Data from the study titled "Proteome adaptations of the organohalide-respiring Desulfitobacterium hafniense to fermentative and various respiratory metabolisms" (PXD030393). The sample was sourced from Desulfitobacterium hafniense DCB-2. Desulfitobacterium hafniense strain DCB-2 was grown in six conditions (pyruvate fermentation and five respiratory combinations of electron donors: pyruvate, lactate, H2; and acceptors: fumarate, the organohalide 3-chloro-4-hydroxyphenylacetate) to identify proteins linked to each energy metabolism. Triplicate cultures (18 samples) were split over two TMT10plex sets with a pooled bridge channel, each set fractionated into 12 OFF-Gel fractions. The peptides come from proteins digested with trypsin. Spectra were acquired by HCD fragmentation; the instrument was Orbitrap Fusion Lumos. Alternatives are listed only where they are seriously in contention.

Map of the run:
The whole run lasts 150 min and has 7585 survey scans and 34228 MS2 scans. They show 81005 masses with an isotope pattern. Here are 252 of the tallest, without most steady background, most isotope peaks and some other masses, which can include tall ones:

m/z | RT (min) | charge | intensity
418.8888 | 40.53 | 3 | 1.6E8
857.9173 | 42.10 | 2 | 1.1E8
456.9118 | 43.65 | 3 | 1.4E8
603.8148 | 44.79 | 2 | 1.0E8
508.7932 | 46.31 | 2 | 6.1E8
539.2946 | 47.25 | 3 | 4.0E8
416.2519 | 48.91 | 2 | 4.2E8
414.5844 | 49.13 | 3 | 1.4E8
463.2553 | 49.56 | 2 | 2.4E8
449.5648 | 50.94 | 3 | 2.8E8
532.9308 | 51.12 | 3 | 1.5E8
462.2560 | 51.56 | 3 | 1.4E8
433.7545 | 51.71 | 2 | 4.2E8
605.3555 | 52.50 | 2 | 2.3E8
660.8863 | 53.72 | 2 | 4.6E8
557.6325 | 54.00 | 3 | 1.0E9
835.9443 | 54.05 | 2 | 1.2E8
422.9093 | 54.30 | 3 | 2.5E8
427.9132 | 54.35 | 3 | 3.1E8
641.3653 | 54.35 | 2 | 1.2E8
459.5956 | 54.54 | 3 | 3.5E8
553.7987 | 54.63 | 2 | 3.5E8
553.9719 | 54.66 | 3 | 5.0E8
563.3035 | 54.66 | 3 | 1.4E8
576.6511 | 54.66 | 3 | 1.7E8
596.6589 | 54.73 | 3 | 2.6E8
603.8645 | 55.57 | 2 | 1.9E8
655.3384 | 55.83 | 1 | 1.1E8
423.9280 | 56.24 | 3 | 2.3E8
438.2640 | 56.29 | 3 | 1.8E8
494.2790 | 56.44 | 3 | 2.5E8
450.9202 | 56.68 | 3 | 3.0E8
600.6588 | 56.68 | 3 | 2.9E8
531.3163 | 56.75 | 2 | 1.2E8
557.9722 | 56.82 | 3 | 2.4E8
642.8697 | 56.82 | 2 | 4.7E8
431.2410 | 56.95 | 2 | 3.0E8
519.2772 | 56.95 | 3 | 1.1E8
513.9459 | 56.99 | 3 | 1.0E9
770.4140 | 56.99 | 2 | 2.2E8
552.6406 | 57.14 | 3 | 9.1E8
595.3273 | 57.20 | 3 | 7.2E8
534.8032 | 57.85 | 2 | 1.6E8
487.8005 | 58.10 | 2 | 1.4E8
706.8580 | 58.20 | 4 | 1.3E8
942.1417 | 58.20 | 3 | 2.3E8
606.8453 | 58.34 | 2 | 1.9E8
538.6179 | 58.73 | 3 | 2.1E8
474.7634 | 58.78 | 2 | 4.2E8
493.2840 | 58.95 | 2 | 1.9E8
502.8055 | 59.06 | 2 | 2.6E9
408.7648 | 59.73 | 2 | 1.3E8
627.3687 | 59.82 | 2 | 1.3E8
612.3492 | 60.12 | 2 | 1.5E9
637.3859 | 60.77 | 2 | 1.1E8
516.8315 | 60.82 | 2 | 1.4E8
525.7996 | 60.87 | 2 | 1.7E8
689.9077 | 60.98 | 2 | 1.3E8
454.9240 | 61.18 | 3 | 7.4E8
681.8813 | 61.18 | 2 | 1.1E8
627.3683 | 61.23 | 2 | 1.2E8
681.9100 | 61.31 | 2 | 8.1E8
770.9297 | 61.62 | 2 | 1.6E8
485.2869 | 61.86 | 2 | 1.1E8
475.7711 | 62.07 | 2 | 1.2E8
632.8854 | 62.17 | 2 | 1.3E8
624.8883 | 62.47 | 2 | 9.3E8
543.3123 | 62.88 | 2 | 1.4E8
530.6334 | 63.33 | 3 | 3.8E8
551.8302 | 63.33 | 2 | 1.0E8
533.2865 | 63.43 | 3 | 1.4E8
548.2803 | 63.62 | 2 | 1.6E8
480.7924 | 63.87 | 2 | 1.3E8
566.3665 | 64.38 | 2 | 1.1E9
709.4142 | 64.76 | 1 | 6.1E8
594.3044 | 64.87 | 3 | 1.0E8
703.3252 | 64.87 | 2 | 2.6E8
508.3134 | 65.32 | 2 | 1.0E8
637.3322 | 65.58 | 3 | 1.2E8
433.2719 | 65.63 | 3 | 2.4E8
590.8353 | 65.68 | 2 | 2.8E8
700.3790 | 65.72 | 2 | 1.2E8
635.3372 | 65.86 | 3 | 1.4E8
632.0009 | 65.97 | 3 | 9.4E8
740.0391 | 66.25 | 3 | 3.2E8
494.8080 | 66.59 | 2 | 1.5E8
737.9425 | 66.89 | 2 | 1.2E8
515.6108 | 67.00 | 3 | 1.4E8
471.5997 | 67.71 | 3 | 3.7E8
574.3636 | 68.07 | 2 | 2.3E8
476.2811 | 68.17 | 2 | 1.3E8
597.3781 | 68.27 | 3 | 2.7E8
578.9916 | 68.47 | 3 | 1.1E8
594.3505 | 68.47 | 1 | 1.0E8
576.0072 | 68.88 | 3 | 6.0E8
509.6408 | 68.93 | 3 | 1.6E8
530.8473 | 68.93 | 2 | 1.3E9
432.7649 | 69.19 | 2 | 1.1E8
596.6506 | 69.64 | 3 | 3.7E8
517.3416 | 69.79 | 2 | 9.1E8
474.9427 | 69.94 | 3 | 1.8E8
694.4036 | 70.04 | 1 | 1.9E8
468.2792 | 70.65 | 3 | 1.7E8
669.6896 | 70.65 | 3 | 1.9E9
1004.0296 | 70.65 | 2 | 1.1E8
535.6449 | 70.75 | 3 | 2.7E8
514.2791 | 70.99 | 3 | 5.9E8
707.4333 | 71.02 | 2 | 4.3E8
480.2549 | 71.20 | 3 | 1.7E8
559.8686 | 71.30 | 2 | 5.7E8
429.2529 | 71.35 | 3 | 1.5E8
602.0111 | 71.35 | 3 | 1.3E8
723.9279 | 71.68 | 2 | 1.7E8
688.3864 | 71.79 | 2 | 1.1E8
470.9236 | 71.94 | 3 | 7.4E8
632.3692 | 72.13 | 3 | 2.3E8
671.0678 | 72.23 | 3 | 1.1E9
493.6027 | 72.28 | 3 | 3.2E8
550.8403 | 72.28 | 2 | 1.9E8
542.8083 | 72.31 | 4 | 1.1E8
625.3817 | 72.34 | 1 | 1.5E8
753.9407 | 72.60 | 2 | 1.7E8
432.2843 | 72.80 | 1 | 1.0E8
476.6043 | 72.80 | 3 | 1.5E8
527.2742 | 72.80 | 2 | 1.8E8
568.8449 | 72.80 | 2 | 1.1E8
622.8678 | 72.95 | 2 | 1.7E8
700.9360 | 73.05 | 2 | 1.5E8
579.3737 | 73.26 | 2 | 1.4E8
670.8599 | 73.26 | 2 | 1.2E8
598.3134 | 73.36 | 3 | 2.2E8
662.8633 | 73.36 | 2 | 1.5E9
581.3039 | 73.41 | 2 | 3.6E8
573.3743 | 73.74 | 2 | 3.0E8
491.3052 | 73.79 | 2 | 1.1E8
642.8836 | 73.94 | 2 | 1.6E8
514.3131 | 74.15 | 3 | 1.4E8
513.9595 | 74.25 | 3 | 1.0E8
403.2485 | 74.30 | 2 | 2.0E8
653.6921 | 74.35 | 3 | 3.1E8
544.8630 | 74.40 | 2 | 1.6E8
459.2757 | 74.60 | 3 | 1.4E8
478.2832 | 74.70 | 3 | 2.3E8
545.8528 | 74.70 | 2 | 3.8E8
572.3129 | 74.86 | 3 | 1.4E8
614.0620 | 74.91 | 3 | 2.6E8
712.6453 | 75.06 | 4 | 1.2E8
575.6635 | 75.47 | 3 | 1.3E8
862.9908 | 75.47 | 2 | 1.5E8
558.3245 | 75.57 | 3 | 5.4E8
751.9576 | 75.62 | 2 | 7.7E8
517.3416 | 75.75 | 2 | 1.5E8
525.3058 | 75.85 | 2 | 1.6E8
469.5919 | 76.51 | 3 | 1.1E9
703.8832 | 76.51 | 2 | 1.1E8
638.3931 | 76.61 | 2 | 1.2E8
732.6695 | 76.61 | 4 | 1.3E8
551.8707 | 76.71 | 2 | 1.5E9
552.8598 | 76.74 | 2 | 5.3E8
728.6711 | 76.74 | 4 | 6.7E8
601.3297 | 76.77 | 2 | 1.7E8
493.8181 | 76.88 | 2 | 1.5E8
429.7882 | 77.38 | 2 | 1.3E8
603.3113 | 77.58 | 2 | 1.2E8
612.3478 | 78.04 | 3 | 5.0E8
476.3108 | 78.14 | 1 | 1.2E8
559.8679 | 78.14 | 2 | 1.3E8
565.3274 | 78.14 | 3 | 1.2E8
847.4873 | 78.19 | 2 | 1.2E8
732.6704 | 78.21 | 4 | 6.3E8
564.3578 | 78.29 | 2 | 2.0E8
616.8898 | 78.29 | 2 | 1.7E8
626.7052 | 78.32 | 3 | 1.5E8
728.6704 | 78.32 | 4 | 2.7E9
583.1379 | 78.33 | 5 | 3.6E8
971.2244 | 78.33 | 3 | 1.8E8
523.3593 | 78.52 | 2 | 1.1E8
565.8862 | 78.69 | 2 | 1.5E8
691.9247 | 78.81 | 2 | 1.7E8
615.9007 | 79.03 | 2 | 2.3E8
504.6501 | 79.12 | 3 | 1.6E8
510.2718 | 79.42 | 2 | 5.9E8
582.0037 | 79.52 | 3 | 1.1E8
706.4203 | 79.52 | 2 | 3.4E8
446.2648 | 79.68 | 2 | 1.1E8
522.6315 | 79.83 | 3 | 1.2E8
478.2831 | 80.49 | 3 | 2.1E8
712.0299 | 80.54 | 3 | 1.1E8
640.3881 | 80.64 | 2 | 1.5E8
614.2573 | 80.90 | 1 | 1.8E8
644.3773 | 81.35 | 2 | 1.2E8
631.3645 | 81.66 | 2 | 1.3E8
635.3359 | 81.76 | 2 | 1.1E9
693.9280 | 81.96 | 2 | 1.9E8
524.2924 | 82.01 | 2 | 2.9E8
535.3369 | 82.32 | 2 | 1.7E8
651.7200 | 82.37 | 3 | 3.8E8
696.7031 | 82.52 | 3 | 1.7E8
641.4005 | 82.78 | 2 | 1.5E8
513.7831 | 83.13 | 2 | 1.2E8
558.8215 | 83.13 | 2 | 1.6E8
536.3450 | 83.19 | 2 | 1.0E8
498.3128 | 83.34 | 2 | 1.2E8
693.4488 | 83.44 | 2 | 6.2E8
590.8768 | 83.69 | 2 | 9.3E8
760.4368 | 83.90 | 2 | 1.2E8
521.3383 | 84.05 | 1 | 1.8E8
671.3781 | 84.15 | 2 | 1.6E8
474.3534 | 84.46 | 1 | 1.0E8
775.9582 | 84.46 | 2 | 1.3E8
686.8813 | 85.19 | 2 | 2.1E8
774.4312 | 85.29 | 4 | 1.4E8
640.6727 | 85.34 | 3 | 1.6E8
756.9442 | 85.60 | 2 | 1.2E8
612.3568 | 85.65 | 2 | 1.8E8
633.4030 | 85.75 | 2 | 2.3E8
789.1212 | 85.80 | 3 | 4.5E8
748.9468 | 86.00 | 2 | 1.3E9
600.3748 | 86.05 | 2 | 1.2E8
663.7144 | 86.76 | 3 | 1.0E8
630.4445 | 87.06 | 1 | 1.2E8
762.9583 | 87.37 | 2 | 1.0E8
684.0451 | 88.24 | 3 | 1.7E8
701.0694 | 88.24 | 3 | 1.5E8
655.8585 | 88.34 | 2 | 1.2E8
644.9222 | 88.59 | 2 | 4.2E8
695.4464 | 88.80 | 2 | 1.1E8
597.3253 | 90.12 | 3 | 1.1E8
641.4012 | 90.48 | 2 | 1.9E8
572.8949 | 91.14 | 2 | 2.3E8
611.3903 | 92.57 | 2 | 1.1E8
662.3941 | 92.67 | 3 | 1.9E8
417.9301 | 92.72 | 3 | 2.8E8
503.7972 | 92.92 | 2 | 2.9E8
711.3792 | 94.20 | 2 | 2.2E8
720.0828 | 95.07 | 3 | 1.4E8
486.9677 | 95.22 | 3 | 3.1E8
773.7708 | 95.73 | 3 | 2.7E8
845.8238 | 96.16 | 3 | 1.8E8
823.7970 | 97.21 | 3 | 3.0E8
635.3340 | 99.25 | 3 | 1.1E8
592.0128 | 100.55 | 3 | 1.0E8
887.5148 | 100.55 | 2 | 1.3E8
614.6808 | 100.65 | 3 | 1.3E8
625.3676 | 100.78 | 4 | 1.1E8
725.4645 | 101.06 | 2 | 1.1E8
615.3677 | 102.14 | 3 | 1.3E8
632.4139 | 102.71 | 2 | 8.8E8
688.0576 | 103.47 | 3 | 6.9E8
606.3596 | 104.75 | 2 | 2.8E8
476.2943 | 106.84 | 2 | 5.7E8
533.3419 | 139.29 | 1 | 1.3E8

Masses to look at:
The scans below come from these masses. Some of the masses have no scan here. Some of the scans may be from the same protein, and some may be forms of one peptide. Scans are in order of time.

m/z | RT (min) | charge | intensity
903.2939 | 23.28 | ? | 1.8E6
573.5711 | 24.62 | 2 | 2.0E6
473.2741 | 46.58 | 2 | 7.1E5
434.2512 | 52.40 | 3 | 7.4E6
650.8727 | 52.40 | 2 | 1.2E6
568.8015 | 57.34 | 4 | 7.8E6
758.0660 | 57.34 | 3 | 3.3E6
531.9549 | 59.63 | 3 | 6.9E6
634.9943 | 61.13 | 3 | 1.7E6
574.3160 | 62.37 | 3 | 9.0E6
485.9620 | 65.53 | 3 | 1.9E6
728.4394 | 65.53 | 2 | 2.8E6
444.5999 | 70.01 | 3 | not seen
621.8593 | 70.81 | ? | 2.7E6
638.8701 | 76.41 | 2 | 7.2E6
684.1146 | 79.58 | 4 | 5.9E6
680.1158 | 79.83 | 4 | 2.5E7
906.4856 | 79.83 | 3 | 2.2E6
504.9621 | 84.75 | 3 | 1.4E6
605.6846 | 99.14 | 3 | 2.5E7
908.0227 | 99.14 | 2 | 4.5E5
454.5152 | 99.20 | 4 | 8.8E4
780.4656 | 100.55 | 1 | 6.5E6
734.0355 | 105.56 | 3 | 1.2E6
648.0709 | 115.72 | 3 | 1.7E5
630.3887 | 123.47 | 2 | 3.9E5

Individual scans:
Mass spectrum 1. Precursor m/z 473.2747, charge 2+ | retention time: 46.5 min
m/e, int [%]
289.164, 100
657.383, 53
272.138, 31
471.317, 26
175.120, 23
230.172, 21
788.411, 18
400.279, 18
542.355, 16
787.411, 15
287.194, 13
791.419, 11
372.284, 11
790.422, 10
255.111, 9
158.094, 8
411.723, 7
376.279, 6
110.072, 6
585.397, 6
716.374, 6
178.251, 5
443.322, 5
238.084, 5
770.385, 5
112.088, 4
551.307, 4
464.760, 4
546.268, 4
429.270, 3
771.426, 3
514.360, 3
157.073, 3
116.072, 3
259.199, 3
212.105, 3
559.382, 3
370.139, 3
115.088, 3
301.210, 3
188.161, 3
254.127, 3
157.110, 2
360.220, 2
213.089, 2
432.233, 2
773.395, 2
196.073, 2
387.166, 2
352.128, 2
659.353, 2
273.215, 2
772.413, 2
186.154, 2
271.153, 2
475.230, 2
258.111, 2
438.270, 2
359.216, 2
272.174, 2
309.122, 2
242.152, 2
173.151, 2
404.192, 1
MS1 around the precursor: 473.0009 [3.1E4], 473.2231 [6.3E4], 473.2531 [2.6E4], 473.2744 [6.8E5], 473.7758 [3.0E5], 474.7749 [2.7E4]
Marked peaks:
  112.088 imm(R-17)
  157.110 y1-18
  158.094 y1-17
  175.120 y1
  230.172 cleaved tag
  258.111 internal AAD
  259.199 a1
  271.153 y2-18
  272.138 y2-17
  287.194 b1
  289.164 y2
  372.284 a2
  387.166 y3-17
  400.279 b2
  404.192 y3
  443.322 a3
  464.760 prec-17(2+)
  471.317 b3
  475.230 y4
  514.360 a4
  542.355 b4
  546.268 y5
  657.383 b5
  659.353 y6
  771.426 b6
Rank 1: [+229.1629]-GLAADNR
Chance of being right: 0.99
Competing matches: none

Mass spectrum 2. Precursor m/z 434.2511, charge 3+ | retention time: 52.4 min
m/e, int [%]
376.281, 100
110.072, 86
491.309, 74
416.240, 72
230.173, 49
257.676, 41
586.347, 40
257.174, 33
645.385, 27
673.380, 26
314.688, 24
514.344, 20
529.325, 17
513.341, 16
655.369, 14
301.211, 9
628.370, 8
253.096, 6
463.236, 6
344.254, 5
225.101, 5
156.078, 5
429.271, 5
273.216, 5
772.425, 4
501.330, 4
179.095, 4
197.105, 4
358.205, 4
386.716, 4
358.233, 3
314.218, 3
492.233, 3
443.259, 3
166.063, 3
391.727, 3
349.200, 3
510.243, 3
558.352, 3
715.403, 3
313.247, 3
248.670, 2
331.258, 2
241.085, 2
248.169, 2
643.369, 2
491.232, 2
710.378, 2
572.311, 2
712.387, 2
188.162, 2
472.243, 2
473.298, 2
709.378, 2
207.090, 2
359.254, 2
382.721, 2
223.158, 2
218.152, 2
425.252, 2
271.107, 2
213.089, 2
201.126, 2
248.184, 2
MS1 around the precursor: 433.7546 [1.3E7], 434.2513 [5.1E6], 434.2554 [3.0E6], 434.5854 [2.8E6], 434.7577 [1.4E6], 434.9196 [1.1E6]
Marked peaks:
  110.072 imm(H)
  197.105 internal SH-28
  207.090 internal SH-18
  225.101 internal SH
  230.173 cleaved tag
  253.096 internal HD
  273.216 a1
  301.211 b1
  314.688 y3(2+)
  349.200 y4-18(2+)
  358.205 y4(2+)
  359.254 y1-17
  376.281 y1
  386.716 y5(2+)
  416.240 b2
  443.259 y6(2+)
  463.236 b7(2+)
  473.298 y2-18
  491.309 y2
  501.330 a3
  529.325 b3
  558.352 a4
  586.347 b4
  628.370 y3
  645.385 a5
  655.369 b5-18
  673.380 b5
  715.403 y4
  772.425 y5
Rank 1: [+229.1629]-ADLGSHDK[+229.1629]
Chance of being right: 0.99
Competing matches: none

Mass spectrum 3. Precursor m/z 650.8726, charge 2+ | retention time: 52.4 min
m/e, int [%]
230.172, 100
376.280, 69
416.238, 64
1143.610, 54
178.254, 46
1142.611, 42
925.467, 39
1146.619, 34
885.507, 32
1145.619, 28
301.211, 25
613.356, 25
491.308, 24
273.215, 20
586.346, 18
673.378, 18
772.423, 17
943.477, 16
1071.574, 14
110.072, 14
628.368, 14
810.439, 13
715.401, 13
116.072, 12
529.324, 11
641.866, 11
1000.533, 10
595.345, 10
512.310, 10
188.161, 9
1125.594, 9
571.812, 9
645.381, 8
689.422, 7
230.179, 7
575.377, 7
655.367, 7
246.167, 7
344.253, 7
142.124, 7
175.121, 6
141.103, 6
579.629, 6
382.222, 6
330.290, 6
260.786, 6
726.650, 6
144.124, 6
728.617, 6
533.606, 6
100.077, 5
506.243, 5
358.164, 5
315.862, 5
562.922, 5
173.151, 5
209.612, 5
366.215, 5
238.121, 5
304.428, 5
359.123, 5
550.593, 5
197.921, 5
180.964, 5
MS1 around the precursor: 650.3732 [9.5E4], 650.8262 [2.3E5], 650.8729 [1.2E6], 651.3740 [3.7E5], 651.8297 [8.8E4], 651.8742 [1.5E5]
The same neutral mass as scan 2, in a different charge state and at about the same time. The peaks in common include that scan's b3, b4, b5, y1, y2, y3, y4 and y5.
Marked peaks:
  110.072 imm(H)
  230.172 cleaved tag
  273.215 a1
  301.211 b1
  376.280 y1
  416.238 b2
  491.308 y2
  529.324 b3
  586.346 b4
  628.368 y3
  641.866 prec-18(2+)
  645.381 a5
  655.367 b5-18
  673.378 b5
  715.401 y4
  772.423 y5
  810.439 b6
  885.507 y6
  925.467 b7
  1000.533 y7
Rank 1: [+229.1629]-ADLGSHDK[+229.1629]
Chance of being right: 0.99
Competing matches: none

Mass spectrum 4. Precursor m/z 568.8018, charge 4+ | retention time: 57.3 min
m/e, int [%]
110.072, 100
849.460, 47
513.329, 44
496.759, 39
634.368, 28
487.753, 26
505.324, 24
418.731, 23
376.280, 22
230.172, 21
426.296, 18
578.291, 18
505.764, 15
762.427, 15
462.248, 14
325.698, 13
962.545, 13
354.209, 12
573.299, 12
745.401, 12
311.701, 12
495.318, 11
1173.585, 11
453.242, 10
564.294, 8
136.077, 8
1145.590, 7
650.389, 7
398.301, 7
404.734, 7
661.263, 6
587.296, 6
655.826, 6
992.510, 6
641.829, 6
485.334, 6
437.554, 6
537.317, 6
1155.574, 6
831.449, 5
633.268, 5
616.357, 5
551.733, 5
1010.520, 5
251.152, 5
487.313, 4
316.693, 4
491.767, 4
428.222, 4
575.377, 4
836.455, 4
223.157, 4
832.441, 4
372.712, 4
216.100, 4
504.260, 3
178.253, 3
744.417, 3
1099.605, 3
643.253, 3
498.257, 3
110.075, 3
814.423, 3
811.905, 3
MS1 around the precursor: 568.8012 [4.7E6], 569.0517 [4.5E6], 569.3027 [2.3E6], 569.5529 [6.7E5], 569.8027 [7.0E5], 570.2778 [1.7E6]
Marked peaks:
  110.072 imm(H)
  136.077 imm(Y)
  216.100 internal SQ
  223.157 internal HL-28
  230.172 cleaved tag
  251.152 internal HL
  316.693 b4-18(2+)
  325.698 b4(2+)
  354.209 b5(2+)
  372.712 y4-18(2+)
  376.280 y1
  398.301 a2
  418.731 b6(2+)
  426.296 b2
  437.554 b10(3+)
  453.242 b7-18(2+)
  462.248 b7(2+)
  485.334 a3
  487.313 y2-18
  495.318 b3-18
  496.759 b8-18(2+)
  504.260 b12(3+)
  505.324 y2
  505.764 b8(2+)
  513.329 b3
  564.294 prec-18(4+)
  578.291 b9-18(2+)
  587.296 b9(2+)
  616.357 y3-18
  634.368 y3
  650.389 b4
  655.826 b10(2+)
  744.417 y4-18
  745.401 y4-17
  762.427 y4
  811.905 y12(2+)
  831.449 y5-18
  832.441 y5-17
  836.455 b6
  849.460 y5
  962.545 y6
  992.510 b8-18
  1010.520 b8
  1099.605 y7
  1145.590 a9
  1155.574 b9-18
  1173.585 b9
Rank 1: [+229.1629]-PVSHGESSYHLSQEEK[+229.1629]
Chance of being right: 0.99
Competing matches: none

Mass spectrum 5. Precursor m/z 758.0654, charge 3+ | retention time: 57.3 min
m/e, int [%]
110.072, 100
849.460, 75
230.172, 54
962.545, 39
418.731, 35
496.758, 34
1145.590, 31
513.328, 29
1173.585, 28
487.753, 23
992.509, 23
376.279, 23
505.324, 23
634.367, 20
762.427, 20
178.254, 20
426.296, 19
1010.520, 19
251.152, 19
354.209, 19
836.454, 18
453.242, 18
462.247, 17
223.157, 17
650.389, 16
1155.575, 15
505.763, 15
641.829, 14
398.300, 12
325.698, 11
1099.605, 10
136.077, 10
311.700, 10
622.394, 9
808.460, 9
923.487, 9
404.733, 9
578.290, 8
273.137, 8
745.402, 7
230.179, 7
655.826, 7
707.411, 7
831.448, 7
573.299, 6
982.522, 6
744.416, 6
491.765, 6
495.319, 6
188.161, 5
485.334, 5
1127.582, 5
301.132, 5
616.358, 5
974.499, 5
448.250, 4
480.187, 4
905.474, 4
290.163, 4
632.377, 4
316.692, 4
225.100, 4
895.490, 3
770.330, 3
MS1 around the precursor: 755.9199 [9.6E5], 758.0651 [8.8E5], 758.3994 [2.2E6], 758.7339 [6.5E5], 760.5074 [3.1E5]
Same neutral mass as scan 4, at another charge and at about the same time. The peaks in common include scan 4's b10(2+), y1, y2, y3, y4, y5, y6 and y7.
Marked peaks:
  110.072 imm(H)
  136.077 imm(Y)
  223.157 internal HL-28
  225.100 internal SH
  230.172 cleaved tag
  251.152 internal HL
  273.137 internal YH-28
  301.132 internal YH
  316.692 b4-18(2+)
  325.698 b4(2+)
  354.209 b5(2+)
  376.279 y1
  398.300 a2
  418.731 b6(2+)
  426.296 b2
  453.242 b7-18(2+)
  462.247 b7(2+)
  485.334 a3
  495.319 b3-18
  496.758 b8-18(2+)
  505.324 y2
  505.763 b8(2+)
  513.328 b3
  578.290 b9-18(2+)
  616.358 y3-18
  622.394 a4
  632.377 b4-18
  634.367 y3
  650.389 b4
  655.826 b10(2+)
  707.411 b5
  744.416 y4-18
  745.402 y4-17
  762.427 y4
  808.460 a6
  831.448 y5-18
  836.454 b6
  849.460 y5
  895.490 a7
  905.474 b7-18
  923.487 b7
  962.545 y6
  982.522 a8
  992.509 b8-18
  1010.520 b8
  1099.605 y7
  1145.590 a9
  1155.575 b9-18
  1173.585 b9
Rank 1: [+229.1629]-PVSHGESSYHLSQEEK[+229.1629]
Chance of being right: 0.99
Competing matches: none

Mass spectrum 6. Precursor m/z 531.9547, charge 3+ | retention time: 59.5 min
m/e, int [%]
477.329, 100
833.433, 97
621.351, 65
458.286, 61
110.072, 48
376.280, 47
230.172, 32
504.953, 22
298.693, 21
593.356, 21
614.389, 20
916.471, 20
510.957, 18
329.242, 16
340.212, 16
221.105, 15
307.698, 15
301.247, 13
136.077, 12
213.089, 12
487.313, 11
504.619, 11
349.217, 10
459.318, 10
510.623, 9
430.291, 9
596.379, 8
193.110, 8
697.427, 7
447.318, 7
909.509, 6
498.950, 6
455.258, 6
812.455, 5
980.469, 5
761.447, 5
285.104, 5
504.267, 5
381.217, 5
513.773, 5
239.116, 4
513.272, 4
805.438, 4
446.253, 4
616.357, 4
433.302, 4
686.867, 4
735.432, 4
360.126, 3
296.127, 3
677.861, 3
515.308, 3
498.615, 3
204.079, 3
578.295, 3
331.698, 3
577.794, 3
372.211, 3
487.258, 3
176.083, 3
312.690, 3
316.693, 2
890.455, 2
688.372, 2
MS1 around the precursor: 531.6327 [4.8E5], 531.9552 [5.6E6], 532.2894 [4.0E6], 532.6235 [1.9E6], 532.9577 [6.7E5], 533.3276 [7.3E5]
Marked peaks:
  110.072 imm(H)
  136.077 imm(Y)
  213.089 internal PD
  221.105 internal HT-18
  230.172 cleaved tag
  239.116 internal HT
  285.104 internal M[+15.9949]H
  298.693 y3-18(2+)
  301.247 a1
  307.698 y3(2+)
  329.242 b1
  349.217 y4-64(2+)
  360.126 internal PDM[+15.9949]
  372.211 y4-18(2+)
  376.280 y1
  381.217 y4(2+)
  430.291 a2
  455.258 y6-64(2+)
  458.286 b2
  459.318 y2-18
  477.329 y2
  487.258 y6(2+)
  510.623 prec-64(3+)
  593.356 a3
  596.379 y3-18
  614.389 y3
  621.351 b3
  697.427 y4-64
  805.438 a5
  812.455 y5-64
  833.433 b5
  909.509 y6-64
  916.471 b6-64
  980.469 b6
Rank 1: [+229.1629]-VEYPDM[+15.9949]HTK[+229.1629]
Chance of being right: 0.99
Competing matches: none

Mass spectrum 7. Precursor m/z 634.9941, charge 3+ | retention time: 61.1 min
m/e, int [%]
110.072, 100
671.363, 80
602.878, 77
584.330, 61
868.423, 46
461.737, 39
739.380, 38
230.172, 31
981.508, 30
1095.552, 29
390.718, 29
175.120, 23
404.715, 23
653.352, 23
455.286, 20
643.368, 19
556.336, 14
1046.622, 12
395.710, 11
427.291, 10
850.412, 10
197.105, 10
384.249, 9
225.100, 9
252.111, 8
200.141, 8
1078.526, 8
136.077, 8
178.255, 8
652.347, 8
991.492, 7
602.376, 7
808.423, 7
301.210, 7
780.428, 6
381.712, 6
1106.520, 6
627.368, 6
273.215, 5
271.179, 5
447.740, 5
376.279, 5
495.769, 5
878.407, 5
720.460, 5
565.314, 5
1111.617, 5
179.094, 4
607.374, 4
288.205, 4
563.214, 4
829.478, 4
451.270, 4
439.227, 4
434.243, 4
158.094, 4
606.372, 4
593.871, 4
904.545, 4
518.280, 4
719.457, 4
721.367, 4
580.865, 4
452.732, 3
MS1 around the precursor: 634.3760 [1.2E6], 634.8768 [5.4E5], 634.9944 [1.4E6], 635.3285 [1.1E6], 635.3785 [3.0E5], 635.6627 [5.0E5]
Marked peaks:
  110.072 imm(H)
  136.077 imm(Y)
  158.094 y1-17
  175.120 y1
  197.105 internal SH-28
  225.100 internal SH
  230.172 cleaved tag
  252.111 internal HN
  271.179 y2-17
  288.205 y2
  384.249 b2
  395.710 b6-18(2+)
  404.715 b6(2+)
  427.291 a3
  434.243 y3-17
  451.270 y3
  452.732 b7-18(2+)
  455.286 b3
  461.737 b7(2+)
  518.280 b8(2+)
  556.336 a4
  565.314 y4
  584.330 b4
  643.368 a5
  652.347 y5
  653.352 b5-18
  671.363 b5
  721.367 y6-18
  739.380 y6
  780.428 a6
  808.423 b6
  850.412 y7-18
  868.423 y7
  981.508 y8
  1078.526 y9-17
  1095.552 y9
Rank 1: [+229.1629]-PGAESHNIESSNYIR
Chance of being right: 0.99
Competing matches: none

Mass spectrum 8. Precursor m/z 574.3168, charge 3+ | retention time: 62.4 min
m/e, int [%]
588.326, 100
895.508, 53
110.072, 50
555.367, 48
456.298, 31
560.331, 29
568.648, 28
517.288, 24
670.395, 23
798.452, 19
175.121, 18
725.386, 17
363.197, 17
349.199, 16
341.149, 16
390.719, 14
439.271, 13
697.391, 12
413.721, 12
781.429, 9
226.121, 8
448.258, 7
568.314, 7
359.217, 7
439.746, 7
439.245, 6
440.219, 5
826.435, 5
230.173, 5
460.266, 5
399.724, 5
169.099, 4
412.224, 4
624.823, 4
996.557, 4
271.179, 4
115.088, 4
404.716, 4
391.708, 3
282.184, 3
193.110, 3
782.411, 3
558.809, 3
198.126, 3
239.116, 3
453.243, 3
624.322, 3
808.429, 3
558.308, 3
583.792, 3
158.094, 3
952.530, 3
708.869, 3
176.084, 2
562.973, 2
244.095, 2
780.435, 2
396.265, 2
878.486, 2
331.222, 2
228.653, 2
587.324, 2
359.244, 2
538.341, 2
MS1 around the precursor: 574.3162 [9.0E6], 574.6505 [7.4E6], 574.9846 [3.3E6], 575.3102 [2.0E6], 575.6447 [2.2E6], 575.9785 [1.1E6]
Marked peaks:
  110.072 imm(H)
  158.094 y1-17
  169.099 internal PA
  175.121 y1
  198.126 internal PQ-28
  226.121 internal PQ
  228.653 y4(2+)
  230.173 cleaved tag
  239.116 internal HT
  244.095 internal QD
  271.179 y2-17
  282.184 internal PAL
  331.222 a1
  341.149 internal PQD
  359.217 b1
  359.244 y3
  363.197 b5(2+)
  404.716 b6-18(2+)
  413.721 b6(2+)
  439.271 y4-17
  439.746 y8-17(2+)
  440.219 internal PQDV
  448.258 y8(2+)
  453.243 b7-18(2+)
  456.298 y4
  460.266 b2
  517.288 b3
  538.341 y5-17
  555.367 y5
  558.308 y10-18(2+)
  558.809 y10-18(2+) 13C
  560.331 a4
  568.314 prec-18(3+)
  583.792 b9(2+)
  588.326 b4
  624.322 b10-18(2+)
  624.823 b10-18(2+) 13C
  670.395 y6
  697.391 a5
  725.386 b5
  781.429 y7-17
  798.452 y7
  808.429 b6-18
  826.435 b6
  878.486 y8-17
  895.508 y8
  996.557 y9
Rank 1: [+229.1629]-ETGAHTPQDVPALR
Chance of being right: 0.99
Competing matches: none

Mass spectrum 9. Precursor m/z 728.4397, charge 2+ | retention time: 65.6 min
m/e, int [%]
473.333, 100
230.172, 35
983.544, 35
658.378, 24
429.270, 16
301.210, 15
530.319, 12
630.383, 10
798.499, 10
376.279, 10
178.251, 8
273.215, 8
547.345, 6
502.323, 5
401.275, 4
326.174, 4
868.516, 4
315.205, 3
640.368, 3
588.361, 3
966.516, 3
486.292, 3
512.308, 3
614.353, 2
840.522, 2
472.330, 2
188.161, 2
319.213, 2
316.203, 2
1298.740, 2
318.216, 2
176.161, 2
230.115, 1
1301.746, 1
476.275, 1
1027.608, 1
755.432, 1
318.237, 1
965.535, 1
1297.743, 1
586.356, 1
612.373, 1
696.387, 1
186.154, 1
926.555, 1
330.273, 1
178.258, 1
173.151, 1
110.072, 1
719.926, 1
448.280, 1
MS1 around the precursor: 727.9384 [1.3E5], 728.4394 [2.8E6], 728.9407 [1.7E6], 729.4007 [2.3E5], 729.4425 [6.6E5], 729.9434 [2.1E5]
Marked peaks:
  230.115 internal QT
  230.172 cleaved tag
  273.215 a1
  301.210 b1
  326.174 internal PLD
  376.279 y1
  401.275 a2
  429.270 b2
  473.333 y2
  502.323 a3
  512.308 b3-18
  530.319 b3
  588.361 y3
  630.383 a4
  640.368 b4-18
  658.378 b4
  719.926 prec-17(2+)
  755.432 b5
  798.499 y5
  840.522 a6
  868.516 b6
  926.555 y6
  965.535 b7-18
  966.516 b7-17
  983.544 b7
  1027.608 y7
Rank 1: [+229.1629]-AQTQPLDPK[+229.1629]
Chance of being right: 0.99
Competing matches: none

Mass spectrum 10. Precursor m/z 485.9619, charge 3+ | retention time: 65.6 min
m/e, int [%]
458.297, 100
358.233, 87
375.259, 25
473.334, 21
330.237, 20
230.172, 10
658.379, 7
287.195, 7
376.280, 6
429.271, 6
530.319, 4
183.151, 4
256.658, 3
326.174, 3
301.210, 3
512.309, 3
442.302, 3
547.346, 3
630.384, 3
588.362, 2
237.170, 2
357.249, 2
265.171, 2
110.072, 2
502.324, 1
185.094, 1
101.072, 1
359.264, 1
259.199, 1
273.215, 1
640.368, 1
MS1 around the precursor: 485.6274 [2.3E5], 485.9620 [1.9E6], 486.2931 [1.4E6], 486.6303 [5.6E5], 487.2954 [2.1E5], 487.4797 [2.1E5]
The same neutral mass as scan 9, in a different charge state and at about the same time. Shared peaks include that scan's b1, b2, b3, b4, y1, y2 and y3.
Marked peaks:
  101.072 imm(Q)
  230.172 cleaved tag
  237.170 y2(2+)
  273.215 a1
  301.210 b1
  376.280 y1
  429.271 b2
  473.334 y2
  502.324 a3
  512.309 b3-18
  530.319 b3
  588.362 y3
  630.384 a4
  640.368 b4-18
  658.379 b4
Rank 1: [+229.1629]-AQTQPLDPK[+229.1629]
Chance of being right: 0.99
Competing matches: none

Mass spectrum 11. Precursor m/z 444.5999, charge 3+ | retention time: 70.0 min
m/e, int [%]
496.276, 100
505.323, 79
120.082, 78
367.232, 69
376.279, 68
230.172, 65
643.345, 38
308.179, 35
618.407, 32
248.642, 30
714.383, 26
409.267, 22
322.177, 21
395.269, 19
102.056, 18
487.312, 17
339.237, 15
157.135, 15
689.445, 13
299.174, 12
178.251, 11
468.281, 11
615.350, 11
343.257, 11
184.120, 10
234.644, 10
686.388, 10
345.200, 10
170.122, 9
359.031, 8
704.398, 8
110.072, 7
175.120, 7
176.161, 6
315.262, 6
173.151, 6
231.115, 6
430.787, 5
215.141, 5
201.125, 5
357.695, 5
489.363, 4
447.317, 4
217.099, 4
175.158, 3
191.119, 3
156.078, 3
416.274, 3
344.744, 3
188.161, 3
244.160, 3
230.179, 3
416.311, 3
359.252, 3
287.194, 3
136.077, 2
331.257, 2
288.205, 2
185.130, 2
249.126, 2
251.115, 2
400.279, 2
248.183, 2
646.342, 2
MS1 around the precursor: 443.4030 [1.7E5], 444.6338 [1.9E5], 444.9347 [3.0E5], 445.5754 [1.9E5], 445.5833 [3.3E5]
Marked peaks:
  102.056 imm(E)
  110.072 imm(H)
  120.082 imm(F)
  157.135 internal AL-28
  184.120 b1(2+)
  185.130 internal AL
  230.172 cleaved tag
  244.160 y2-18(2+)
  248.642 b2(2+)
  322.177 b3(2+)
  339.237 a1
  357.695 b4(2+)
  359.252 y1-17
  367.232 b1
  376.279 y1
  468.281 a2
  487.312 y2-18
  496.276 b2
  505.323 y2
  615.350 a3
  618.407 y3
  643.345 b3
  686.388 a4
  689.445 y4
  714.383 b4
Rank 1: [+229.1629]-HEFALEK[+229.1629]
Chance of being right: 0.99
Competing matches: none

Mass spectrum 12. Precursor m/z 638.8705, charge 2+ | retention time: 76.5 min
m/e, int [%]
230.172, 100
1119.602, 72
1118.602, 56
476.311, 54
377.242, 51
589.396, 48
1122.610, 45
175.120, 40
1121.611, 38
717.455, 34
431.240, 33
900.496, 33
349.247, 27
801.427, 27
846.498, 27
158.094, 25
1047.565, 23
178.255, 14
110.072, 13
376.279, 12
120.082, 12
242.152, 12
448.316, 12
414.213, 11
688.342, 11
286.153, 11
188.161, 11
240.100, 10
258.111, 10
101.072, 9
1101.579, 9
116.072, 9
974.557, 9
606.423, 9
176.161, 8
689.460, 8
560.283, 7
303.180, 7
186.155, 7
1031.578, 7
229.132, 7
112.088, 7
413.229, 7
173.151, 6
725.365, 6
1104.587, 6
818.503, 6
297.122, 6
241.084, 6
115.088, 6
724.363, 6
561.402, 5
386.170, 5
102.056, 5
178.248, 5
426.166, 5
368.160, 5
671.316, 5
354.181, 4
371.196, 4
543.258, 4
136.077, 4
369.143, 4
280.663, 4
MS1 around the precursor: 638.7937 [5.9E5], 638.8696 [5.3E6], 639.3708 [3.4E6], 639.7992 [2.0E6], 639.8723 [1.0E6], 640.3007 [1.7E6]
Marked peaks:
  101.072 imm(Q)
  102.056 imm(E)
  112.088 imm(R-17)
  120.082 imm(F)
  158.094 y1-17
  175.120 y1
  229.132 y2-17
  230.172 cleaved tag
  240.100 internal QE-18
  242.152 internal LQ
  258.111 internal QE
  286.153 y3-17
  303.180 y3
  349.247 a1
  368.160 internal QEQ-18
  371.196 internal LQE
  377.242 b1
  386.170 internal QEQ
  413.229 y4-18
  414.213 y4-17
  431.240 y4
  448.316 a2
  476.311 b2
  543.258 y5-17
  560.283 y5
  561.402 a3
  589.396 b3
  671.316 y6-17
  688.342 y6
  689.460 a4
  717.455 b4
  801.427 y7
  818.503 a5
  846.498 b5
  900.496 y8
  974.557 b6
  1031.578 b7
Rank 1: [+229.1629]-FVLQEQGAR
Chance of being right: 0.99
Competing matches: none

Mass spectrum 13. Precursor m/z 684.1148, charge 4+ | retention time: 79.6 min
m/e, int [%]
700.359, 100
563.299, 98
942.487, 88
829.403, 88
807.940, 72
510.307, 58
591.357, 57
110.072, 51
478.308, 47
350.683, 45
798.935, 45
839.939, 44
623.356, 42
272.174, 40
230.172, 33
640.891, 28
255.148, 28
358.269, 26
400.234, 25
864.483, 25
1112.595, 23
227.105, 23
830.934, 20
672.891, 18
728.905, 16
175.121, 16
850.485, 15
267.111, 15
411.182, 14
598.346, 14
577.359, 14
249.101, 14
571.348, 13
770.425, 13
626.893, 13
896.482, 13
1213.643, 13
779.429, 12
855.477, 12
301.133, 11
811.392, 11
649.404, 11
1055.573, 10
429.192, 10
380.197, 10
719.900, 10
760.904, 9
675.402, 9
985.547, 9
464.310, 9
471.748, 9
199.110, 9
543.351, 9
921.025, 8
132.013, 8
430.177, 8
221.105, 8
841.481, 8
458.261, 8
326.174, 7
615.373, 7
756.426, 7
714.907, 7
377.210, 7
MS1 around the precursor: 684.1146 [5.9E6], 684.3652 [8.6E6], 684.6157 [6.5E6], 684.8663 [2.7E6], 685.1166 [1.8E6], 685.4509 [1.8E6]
Marked peaks:
  110.072 imm(H)
  175.121 y1
  230.172 cleaved tag
  249.101 internal EH-18
  255.148 y2-17
  267.111 internal EH
  272.174 y2
  301.133 internal HY
  350.683 y5(2+)
  377.210 b1
  380.197 internal LEH
  400.234 y3
  429.192 internal HYQ
  430.177 internal EHY
  471.748 y7(2+)
  510.307 b5(2+)
  563.299 y4
  598.346 b4-64
  700.359 y5
  760.904 b9(2+)
  811.392 y6-18
  829.403 y6
  830.934 b11-18(2+)
  839.939 b11(2+)
  896.482 b12(2+)
  942.487 y7
  1055.573 y8
  1112.595 y9
  1213.643 y10
Rank 1: [+229.1629]-M[+15.9949]VGEK[+229.1629]P[+15.9949]EVC[+57.0215]TGILEHYQPR
Chance of being right: 0.45
Competing matches: none

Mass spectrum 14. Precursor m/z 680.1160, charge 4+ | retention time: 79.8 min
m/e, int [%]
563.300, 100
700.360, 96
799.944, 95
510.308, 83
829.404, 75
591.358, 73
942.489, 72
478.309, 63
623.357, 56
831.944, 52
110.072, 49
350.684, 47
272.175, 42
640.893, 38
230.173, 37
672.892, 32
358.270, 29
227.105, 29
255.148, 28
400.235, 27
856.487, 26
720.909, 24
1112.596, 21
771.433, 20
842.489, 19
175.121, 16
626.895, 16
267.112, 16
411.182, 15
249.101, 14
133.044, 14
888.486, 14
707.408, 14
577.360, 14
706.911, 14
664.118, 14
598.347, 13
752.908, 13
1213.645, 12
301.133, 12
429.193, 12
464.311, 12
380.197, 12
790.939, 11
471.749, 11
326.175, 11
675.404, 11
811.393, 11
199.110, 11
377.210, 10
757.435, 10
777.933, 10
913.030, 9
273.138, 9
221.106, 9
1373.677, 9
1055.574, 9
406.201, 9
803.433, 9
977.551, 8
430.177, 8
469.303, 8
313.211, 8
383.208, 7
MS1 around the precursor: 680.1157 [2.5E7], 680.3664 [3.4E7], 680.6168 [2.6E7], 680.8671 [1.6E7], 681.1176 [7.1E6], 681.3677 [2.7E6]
Marked peaks:
  110.072 imm(H)
  133.044 imm(C(cam))
  175.121 y1
  199.110 internal PE-28
  227.105 internal PE
  230.173 cleaved tag
  249.101 internal EH-18
  255.148 y2-17
  267.112 internal EH
  272.175 y2
  273.138 internal HY-28
  301.133 internal HY
  326.175 internal PEV
  350.684 y5(2+)
  377.210 b1
  380.197 internal LEH
  383.208 y3-17
  400.235 y3
  406.201 y6-18(2+)
  429.193 internal HYQ
  430.177 internal EHY
  469.303 b3-64
  471.749 y7(2+)
  510.308 b5(2+)
  563.300 y4
  598.347 b4-64
  623.357 b7(2+)
  664.118 prec-64(4+)
  672.892 b8(2+)
  700.360 y5
  752.908 b9(2+)
  803.433 b10(2+)
  811.393 y6-18
  829.404 y6
  831.944 b11(2+)
  888.486 b12(2+)
  942.489 y7
  1055.574 y8
  1112.596 y9
  1213.645 y10
  1373.677 y11
Rank 1: [+229.1629]-M[+15.9949]VGEK[+229.1629]PEVC[+57.0215]TGILEHYQPR
Chance of being right: 0.99
Competing matches: none

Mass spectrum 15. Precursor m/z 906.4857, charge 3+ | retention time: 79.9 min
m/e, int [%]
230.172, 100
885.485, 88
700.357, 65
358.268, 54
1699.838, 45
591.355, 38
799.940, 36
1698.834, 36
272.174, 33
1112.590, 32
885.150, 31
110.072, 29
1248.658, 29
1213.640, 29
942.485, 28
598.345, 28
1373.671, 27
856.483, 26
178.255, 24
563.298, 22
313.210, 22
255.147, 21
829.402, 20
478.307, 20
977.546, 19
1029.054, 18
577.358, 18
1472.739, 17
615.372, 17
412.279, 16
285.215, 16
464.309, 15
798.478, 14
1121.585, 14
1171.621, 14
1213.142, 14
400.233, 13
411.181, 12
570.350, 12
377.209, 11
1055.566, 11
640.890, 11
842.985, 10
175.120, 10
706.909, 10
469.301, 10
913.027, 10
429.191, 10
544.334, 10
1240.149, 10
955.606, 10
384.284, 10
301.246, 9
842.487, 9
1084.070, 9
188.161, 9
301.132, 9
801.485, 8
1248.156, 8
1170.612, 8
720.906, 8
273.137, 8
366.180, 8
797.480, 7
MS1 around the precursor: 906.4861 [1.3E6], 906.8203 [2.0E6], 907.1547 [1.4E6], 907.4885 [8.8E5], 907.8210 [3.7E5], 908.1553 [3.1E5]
Same neutral mass as scan 14, in a different charge state and at about the same time. Recurring here: that scan's y4, y5, y6, y7, y8, y9, y10 and y11.
Marked peaks:
  110.072 imm(H)
  175.120 y1
  230.172 cleaved tag
  255.147 y2-17
  272.174 y2
  377.209 b1
  400.233 y3
  412.279 b2-64
  429.191 internal HYQ
  469.301 b3-64
  544.334 internal GEK[+229.1629]
  563.298 y4
  598.345 b4-64
  700.357 y5
  829.402 y6
  885.150 prec-64(3+)
  885.485 prec-64(3+) 13C
  942.485 y7
  955.606 b5-64
  1055.566 y8
  1084.070 y16-18(2+)
  1112.590 y9
  1121.585 y17(2+)
  1213.640 y10
  1373.671 y11
  1472.739 y12
  1698.834 y14
  1699.838 y14 13C
Rank 1: [+229.1629]-M[+15.9949]VGEK[+229.1629]PEVC[+57.0215]TGILEHYQPR
Chance of being right: 0.99
Competing matches: none

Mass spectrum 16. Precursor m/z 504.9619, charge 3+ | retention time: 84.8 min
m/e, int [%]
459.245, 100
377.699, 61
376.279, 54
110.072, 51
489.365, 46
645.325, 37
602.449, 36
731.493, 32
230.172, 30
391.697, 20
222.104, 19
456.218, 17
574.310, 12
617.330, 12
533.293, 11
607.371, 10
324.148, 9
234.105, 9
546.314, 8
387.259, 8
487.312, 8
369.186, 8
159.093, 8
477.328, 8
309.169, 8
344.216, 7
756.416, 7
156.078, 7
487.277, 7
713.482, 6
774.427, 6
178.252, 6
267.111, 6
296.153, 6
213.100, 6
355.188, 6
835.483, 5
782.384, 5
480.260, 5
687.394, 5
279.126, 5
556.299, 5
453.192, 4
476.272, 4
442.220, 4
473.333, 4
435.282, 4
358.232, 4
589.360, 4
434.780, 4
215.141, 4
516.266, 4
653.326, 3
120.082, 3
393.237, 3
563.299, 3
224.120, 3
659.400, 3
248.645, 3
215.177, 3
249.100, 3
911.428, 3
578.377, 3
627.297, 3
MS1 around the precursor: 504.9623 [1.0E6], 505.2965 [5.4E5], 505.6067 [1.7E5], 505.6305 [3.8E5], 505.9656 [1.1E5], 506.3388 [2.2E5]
Marked peaks:
  110.072 imm(H)
  159.093 imm(W)
  230.172 cleaved tag
  249.100 internal HE-18
  267.111 internal HE
  296.153 internal WH-28
  324.148 internal WH
  344.216 b1
  376.279 y1
  391.697 b4(2+)
  434.780 y5(2+)
  435.282 y5(2+) 13C
  442.220 b2-17
  453.192 internal WHE
  456.218 b5(2+)
  459.245 b2
  489.365 y2
  602.449 y3
  617.330 a3
  645.325 b3
  713.482 y4-18
  731.493 y4
  782.384 b4
  911.428 b5
Rank 1: [+229.1629]-NDWHELLK[+229.1629]
Chance of being right: 0.99
Competing matches: none

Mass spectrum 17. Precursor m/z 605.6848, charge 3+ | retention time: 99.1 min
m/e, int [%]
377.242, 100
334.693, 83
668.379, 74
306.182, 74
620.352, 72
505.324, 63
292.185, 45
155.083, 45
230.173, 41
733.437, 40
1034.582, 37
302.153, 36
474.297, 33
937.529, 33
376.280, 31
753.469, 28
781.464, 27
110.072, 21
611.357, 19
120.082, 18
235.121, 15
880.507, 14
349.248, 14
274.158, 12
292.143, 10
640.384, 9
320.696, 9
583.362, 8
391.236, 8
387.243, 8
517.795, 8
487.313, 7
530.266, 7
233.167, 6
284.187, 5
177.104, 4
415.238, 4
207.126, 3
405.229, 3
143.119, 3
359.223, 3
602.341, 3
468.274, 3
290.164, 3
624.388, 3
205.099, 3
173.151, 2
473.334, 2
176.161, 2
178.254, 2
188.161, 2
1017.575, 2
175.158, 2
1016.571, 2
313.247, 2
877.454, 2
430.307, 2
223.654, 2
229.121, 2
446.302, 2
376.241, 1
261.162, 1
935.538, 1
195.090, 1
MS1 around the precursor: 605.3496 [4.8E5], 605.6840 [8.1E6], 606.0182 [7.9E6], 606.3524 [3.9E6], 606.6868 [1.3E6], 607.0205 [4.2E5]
Marked peaks:
  110.072 imm(H)
  120.082 imm(F)
  155.083 internal PG
  177.104 internal GF-28
  195.090 internal HG
  205.099 internal GF
  207.126 internal PH-28
  229.121 internal LD
  230.173 cleaved tag
  233.167 internal FL-28
  235.121 internal PH
  261.162 internal FL
  292.143 internal PHG
  302.153 internal PGF
  306.182 b3(2+)
  334.693 b4(2+)
  349.248 a1
  376.280 y1
  377.242 b1
  391.236 b5(2+)
  405.229 internal PHGI
  415.238 internal IPGF
  446.302 a2
  468.274 b7(2+)
  474.297 b2
  487.313 y2-18
  505.324 y2
  517.795 y7(2+)
  530.266 internal PGFLD
  583.362 a3
  602.341 y3-18
  611.357 b3
  620.352 y3
  640.384 a4
  668.379 b4
  733.437 y4
  753.469 a5
  781.464 b5
  880.507 y5
  935.538 b7
  937.529 y6
  1016.571 y7-18
  1017.575 y7-18 13C
  1034.582 y7
Rank 1: [+229.1629]-FPHGIPGFLDEK[+229.1629]
Chance of being right: 0.99
Competing matches: none

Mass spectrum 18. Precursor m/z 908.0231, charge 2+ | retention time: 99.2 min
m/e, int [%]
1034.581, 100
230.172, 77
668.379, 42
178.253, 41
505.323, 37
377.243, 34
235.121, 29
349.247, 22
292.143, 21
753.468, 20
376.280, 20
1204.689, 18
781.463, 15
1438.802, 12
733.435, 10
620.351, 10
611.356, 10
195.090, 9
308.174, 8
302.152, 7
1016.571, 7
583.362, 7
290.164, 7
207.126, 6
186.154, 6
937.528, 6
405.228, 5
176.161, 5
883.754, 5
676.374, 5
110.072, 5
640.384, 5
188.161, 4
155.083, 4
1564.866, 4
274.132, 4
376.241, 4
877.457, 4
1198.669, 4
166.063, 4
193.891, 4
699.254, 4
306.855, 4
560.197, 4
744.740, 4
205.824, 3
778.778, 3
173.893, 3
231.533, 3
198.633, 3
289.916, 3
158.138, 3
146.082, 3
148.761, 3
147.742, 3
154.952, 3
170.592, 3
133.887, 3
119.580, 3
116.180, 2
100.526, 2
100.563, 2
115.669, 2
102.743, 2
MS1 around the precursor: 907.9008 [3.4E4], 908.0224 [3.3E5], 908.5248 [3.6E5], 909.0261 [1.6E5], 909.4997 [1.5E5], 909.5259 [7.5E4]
Same neutral mass as scan 17, at another charge and at about the same time. The peaks in common include scan 17's b4, b5, y1, y2, y3, y4, y6 and y7.
Marked peaks:
  110.072 imm(H)
  155.083 internal PG
  195.090 internal HG
  207.126 internal PH-28
  230.172 cleaved tag
  235.121 internal PH
  292.143 internal PHG
  302.152 internal PGF
  308.174 internal HGI
  349.247 a1
  376.280 y1
  377.243 b1
  405.228 internal PHGI
  505.323 y2
  583.362 a3
  611.356 b3
  620.351 y3
  640.384 a4
  668.379 b4
  733.435 y4
  753.468 a5
  781.463 b5
  937.528 y6
  1016.571 y7-18
  1034.581 y7
  1204.689 y9
  1438.802 y11
Rank 1: [+229.1629]-FPHGIPGFLDEK[+229.1629]
Chance of being right: 0.99
Competing matches: none

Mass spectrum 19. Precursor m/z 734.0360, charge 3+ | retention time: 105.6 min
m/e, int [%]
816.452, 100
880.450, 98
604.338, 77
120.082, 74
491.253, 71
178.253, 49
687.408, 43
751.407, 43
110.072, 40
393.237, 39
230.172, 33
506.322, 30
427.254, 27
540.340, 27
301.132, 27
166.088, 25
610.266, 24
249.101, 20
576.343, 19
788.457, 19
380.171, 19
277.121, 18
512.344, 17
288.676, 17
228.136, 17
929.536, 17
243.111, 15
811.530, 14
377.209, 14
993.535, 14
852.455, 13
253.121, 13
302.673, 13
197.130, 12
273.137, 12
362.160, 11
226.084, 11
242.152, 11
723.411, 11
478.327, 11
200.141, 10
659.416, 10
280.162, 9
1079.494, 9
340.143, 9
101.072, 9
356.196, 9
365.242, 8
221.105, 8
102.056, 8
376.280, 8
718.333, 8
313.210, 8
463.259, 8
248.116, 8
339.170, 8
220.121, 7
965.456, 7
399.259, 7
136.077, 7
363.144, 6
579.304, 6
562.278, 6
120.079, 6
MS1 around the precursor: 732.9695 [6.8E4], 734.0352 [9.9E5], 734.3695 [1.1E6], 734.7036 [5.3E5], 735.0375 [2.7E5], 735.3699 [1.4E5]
Marked peaks:
  101.072 imm(Q)
  102.056 imm(E)
  110.072 imm(H)
  120.082 imm(F)
  136.077 imm(Y)
  166.088 y1
  200.141 internal NL-28
  228.136 internal NL
  230.172 cleaved tag
  242.152 internal IQ
  243.111 internal QN
  253.121 y2
  273.137 internal HY-28
  277.121 internal FE
  301.132 internal HY
  356.196 internal IQN
  377.209 b1
  380.171 internal NQH
  427.254 b2-64
  463.259 a2
  491.253 b2
  540.340 b3-64
  576.343 a3
  604.338 b3
  610.266 y5
  687.408 b4-64
  723.411 a4
  751.407 b4
  816.452 b5-64
  852.455 a5
  880.450 b5
  929.536 b6-64
  965.456 y8
  993.535 b6
  1079.494 y9
Rank 1: [+229.1629]-M[+15.9949]NLFEIQNLNQHYGSF
Chance of being right: 0.99
Competing matches: none

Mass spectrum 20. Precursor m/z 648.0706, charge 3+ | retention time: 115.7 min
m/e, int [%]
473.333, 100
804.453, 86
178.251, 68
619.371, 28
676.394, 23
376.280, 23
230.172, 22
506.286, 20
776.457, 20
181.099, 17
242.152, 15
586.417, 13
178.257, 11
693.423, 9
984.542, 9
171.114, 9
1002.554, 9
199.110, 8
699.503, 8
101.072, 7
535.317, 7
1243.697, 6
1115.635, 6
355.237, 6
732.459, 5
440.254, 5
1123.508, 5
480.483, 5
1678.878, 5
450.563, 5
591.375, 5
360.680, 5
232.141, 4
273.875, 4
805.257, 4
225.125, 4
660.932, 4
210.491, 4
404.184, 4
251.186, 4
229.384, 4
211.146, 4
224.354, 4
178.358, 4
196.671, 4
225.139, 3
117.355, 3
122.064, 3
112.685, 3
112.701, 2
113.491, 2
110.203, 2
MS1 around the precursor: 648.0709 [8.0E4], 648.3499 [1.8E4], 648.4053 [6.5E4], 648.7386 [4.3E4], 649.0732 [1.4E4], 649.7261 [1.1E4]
Marked peaks:
  101.072 imm(Q)
  171.114 internal LG
  181.099 internal PT-18
  199.110 internal PT
  211.146 internal LP
  230.172 cleaved tag
  242.152 internal LQ
  355.237 internal LQL
  376.280 y1
  440.254 internal QPTL
  473.333 y2
  506.286 b2
  586.417 y3
  591.375 a3
  619.371 b3
  676.394 b4
  699.503 y4
  776.457 a5
  804.453 b5
  984.542 b7-18
  1002.554 b7
  1115.635 b8
  1243.697 b9
Rank 1: [+229.1629]-FELGQPTLQLLPK[+229.1629]
Chance of being right: 0.99
Competing matches: none

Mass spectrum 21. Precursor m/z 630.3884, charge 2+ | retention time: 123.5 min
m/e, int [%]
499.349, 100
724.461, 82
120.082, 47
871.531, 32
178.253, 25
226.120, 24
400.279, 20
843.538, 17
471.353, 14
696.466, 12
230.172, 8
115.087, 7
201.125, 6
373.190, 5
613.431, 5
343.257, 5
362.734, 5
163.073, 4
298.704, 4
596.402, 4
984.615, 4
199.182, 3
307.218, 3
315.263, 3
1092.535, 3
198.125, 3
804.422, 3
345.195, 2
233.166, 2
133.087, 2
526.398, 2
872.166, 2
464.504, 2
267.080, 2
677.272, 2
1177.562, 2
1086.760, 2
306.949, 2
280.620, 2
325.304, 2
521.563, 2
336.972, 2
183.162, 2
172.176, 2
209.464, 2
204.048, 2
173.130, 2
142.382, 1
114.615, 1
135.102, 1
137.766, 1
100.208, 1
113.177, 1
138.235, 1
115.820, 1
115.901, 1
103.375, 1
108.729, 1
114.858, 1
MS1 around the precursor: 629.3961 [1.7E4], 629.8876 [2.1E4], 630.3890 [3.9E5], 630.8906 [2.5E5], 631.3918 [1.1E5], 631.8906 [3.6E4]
Marked peaks:
  120.082 imm(F)
  163.073 y2
  173.130 internal LS-28
  198.125 internal PQ-28
  201.125 internal LS
  226.120 internal PQ
  230.172 cleaved tag
  315.263 a1
  343.257 b1
  373.190 internal PQF
  400.279 b2
  471.353 a3
  499.349 b3
  596.402 b4
  696.466 a5
  724.461 b5
  843.538 a6
  871.531 b6
  984.615 b7
Rank 1: [+229.1629]-LGVPQFLLSG
Chance of being right: 0.99
Competing matches: none

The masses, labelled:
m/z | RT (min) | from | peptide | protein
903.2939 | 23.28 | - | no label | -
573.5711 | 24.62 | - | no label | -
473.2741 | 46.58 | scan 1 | [+229.1629]-GLAADNR | Peptidase U32 (B8FQB5)
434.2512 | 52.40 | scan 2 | [+229.1629]-ADLGSHDK[+229.1629] | ABC transporter related (B8G1L8)
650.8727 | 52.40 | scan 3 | [+229.1629]-ADLGSHDK[+229.1629] | ABC transporter related (B8G1L8)
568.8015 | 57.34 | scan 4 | [+229.1629]-PVSHGESSYHLSQEEK[+229.1629] | DUF4446 domain-containing protein (B8G0K7)
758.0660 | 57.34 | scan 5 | [+229.1629]-PVSHGESSYHLSQEEK[+229.1629] | DUF4446 domain-containing protein (B8G0K7)
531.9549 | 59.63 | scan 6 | [+229.1629]-VEYPDM[+15.9949]HTK[+229.1629] | Metal dependent phosphohydrolase (B8FUL4)
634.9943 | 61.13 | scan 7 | [+229.1629]-PGAESHNIESSNYIR | Peptidase U32 (B8FQB5)
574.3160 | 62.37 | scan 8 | [+229.1629]-ETGAHTPQDVPALR | Metal dependent phosphohydrolase (B8FUL4)
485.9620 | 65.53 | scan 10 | [+229.1629]-AQTQPLDPK[+229.1629] | glyS
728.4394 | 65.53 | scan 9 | [+229.1629]-AQTQPLDPK[+229.1629] | glyS
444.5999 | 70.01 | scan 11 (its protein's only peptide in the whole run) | [+229.1629]-HEFALEK[+229.1629] | nadD (rests on one peptide)
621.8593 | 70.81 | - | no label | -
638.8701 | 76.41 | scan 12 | [+229.1629]-FVLQEQGAR | glyS
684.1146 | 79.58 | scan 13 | [+229.1629]-M[+15.9949]VGEK[+229.1629]P[+15.9949]EVC[+57.0215]TGILEHYQPR (only a guess) | glyS, if the peptide is right
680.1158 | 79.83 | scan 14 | [+229.1629]-M[+15.9949]VGEK[+229.1629]PEVC[+57.0215]TGILEHYQPR | glyS
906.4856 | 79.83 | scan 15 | [+229.1629]-M[+15.9949]VGEK[+229.1629]PEVC[+57.0215]TGILEHYQPR | glyS
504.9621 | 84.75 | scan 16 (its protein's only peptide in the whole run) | [+229.1629]-NDWHELLK[+229.1629] | ung (rests on one peptide)
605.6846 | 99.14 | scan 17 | [+229.1629]-FPHGIPGFLDEK[+229.1629] | fliW
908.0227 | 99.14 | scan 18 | [+229.1629]-FPHGIPGFLDEK[+229.1629] | fliW
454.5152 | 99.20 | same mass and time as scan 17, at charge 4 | [+229.1629]-FPHGIPGFLDEK[+229.1629] | fliW
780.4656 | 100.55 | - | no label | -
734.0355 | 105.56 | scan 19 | [+229.1629]-M[+15.9949]NLFEIQNLNQHYGSF | ABC transporter related (B8G1L8)
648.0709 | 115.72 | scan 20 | [+229.1629]-FELGQPTLQLLPK[+229.1629] | glyS
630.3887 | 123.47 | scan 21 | [+229.1629]-LGVPQFLLSG | ABC transporter related (B8G1L8)

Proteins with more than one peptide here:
- Scans 1 and 7: 2 peptides of Peptidase U32 (Dhaf_3558, B8FQB5). These scans cover residues 314-328 and 336-342 of its 430 residues.
- Scans 2, 3, 19 and 21: 3 peptides of ABC transporter related (Dhaf_3252, B8G1L8). These scans cover residues 1-16, 110-117 and 249-258 of its 259 residues.
- Scans 6 and 8: 2 peptides of Metal dependent phosphohydrolase (Dhaf_4279, B8FUL4). These scans cover residues 168-181 and 698-706 of its 746 residues.
- Scans 9, 10, 12, 14, 15 and 20: 4 peptides of Glycine--tRNA ligase beta subunit (glyS, B8FUJ0). These scans cover residues 120-132, 419-437, 538-546 and 597-605 of its 690 residues. Scan 13 may belong here too.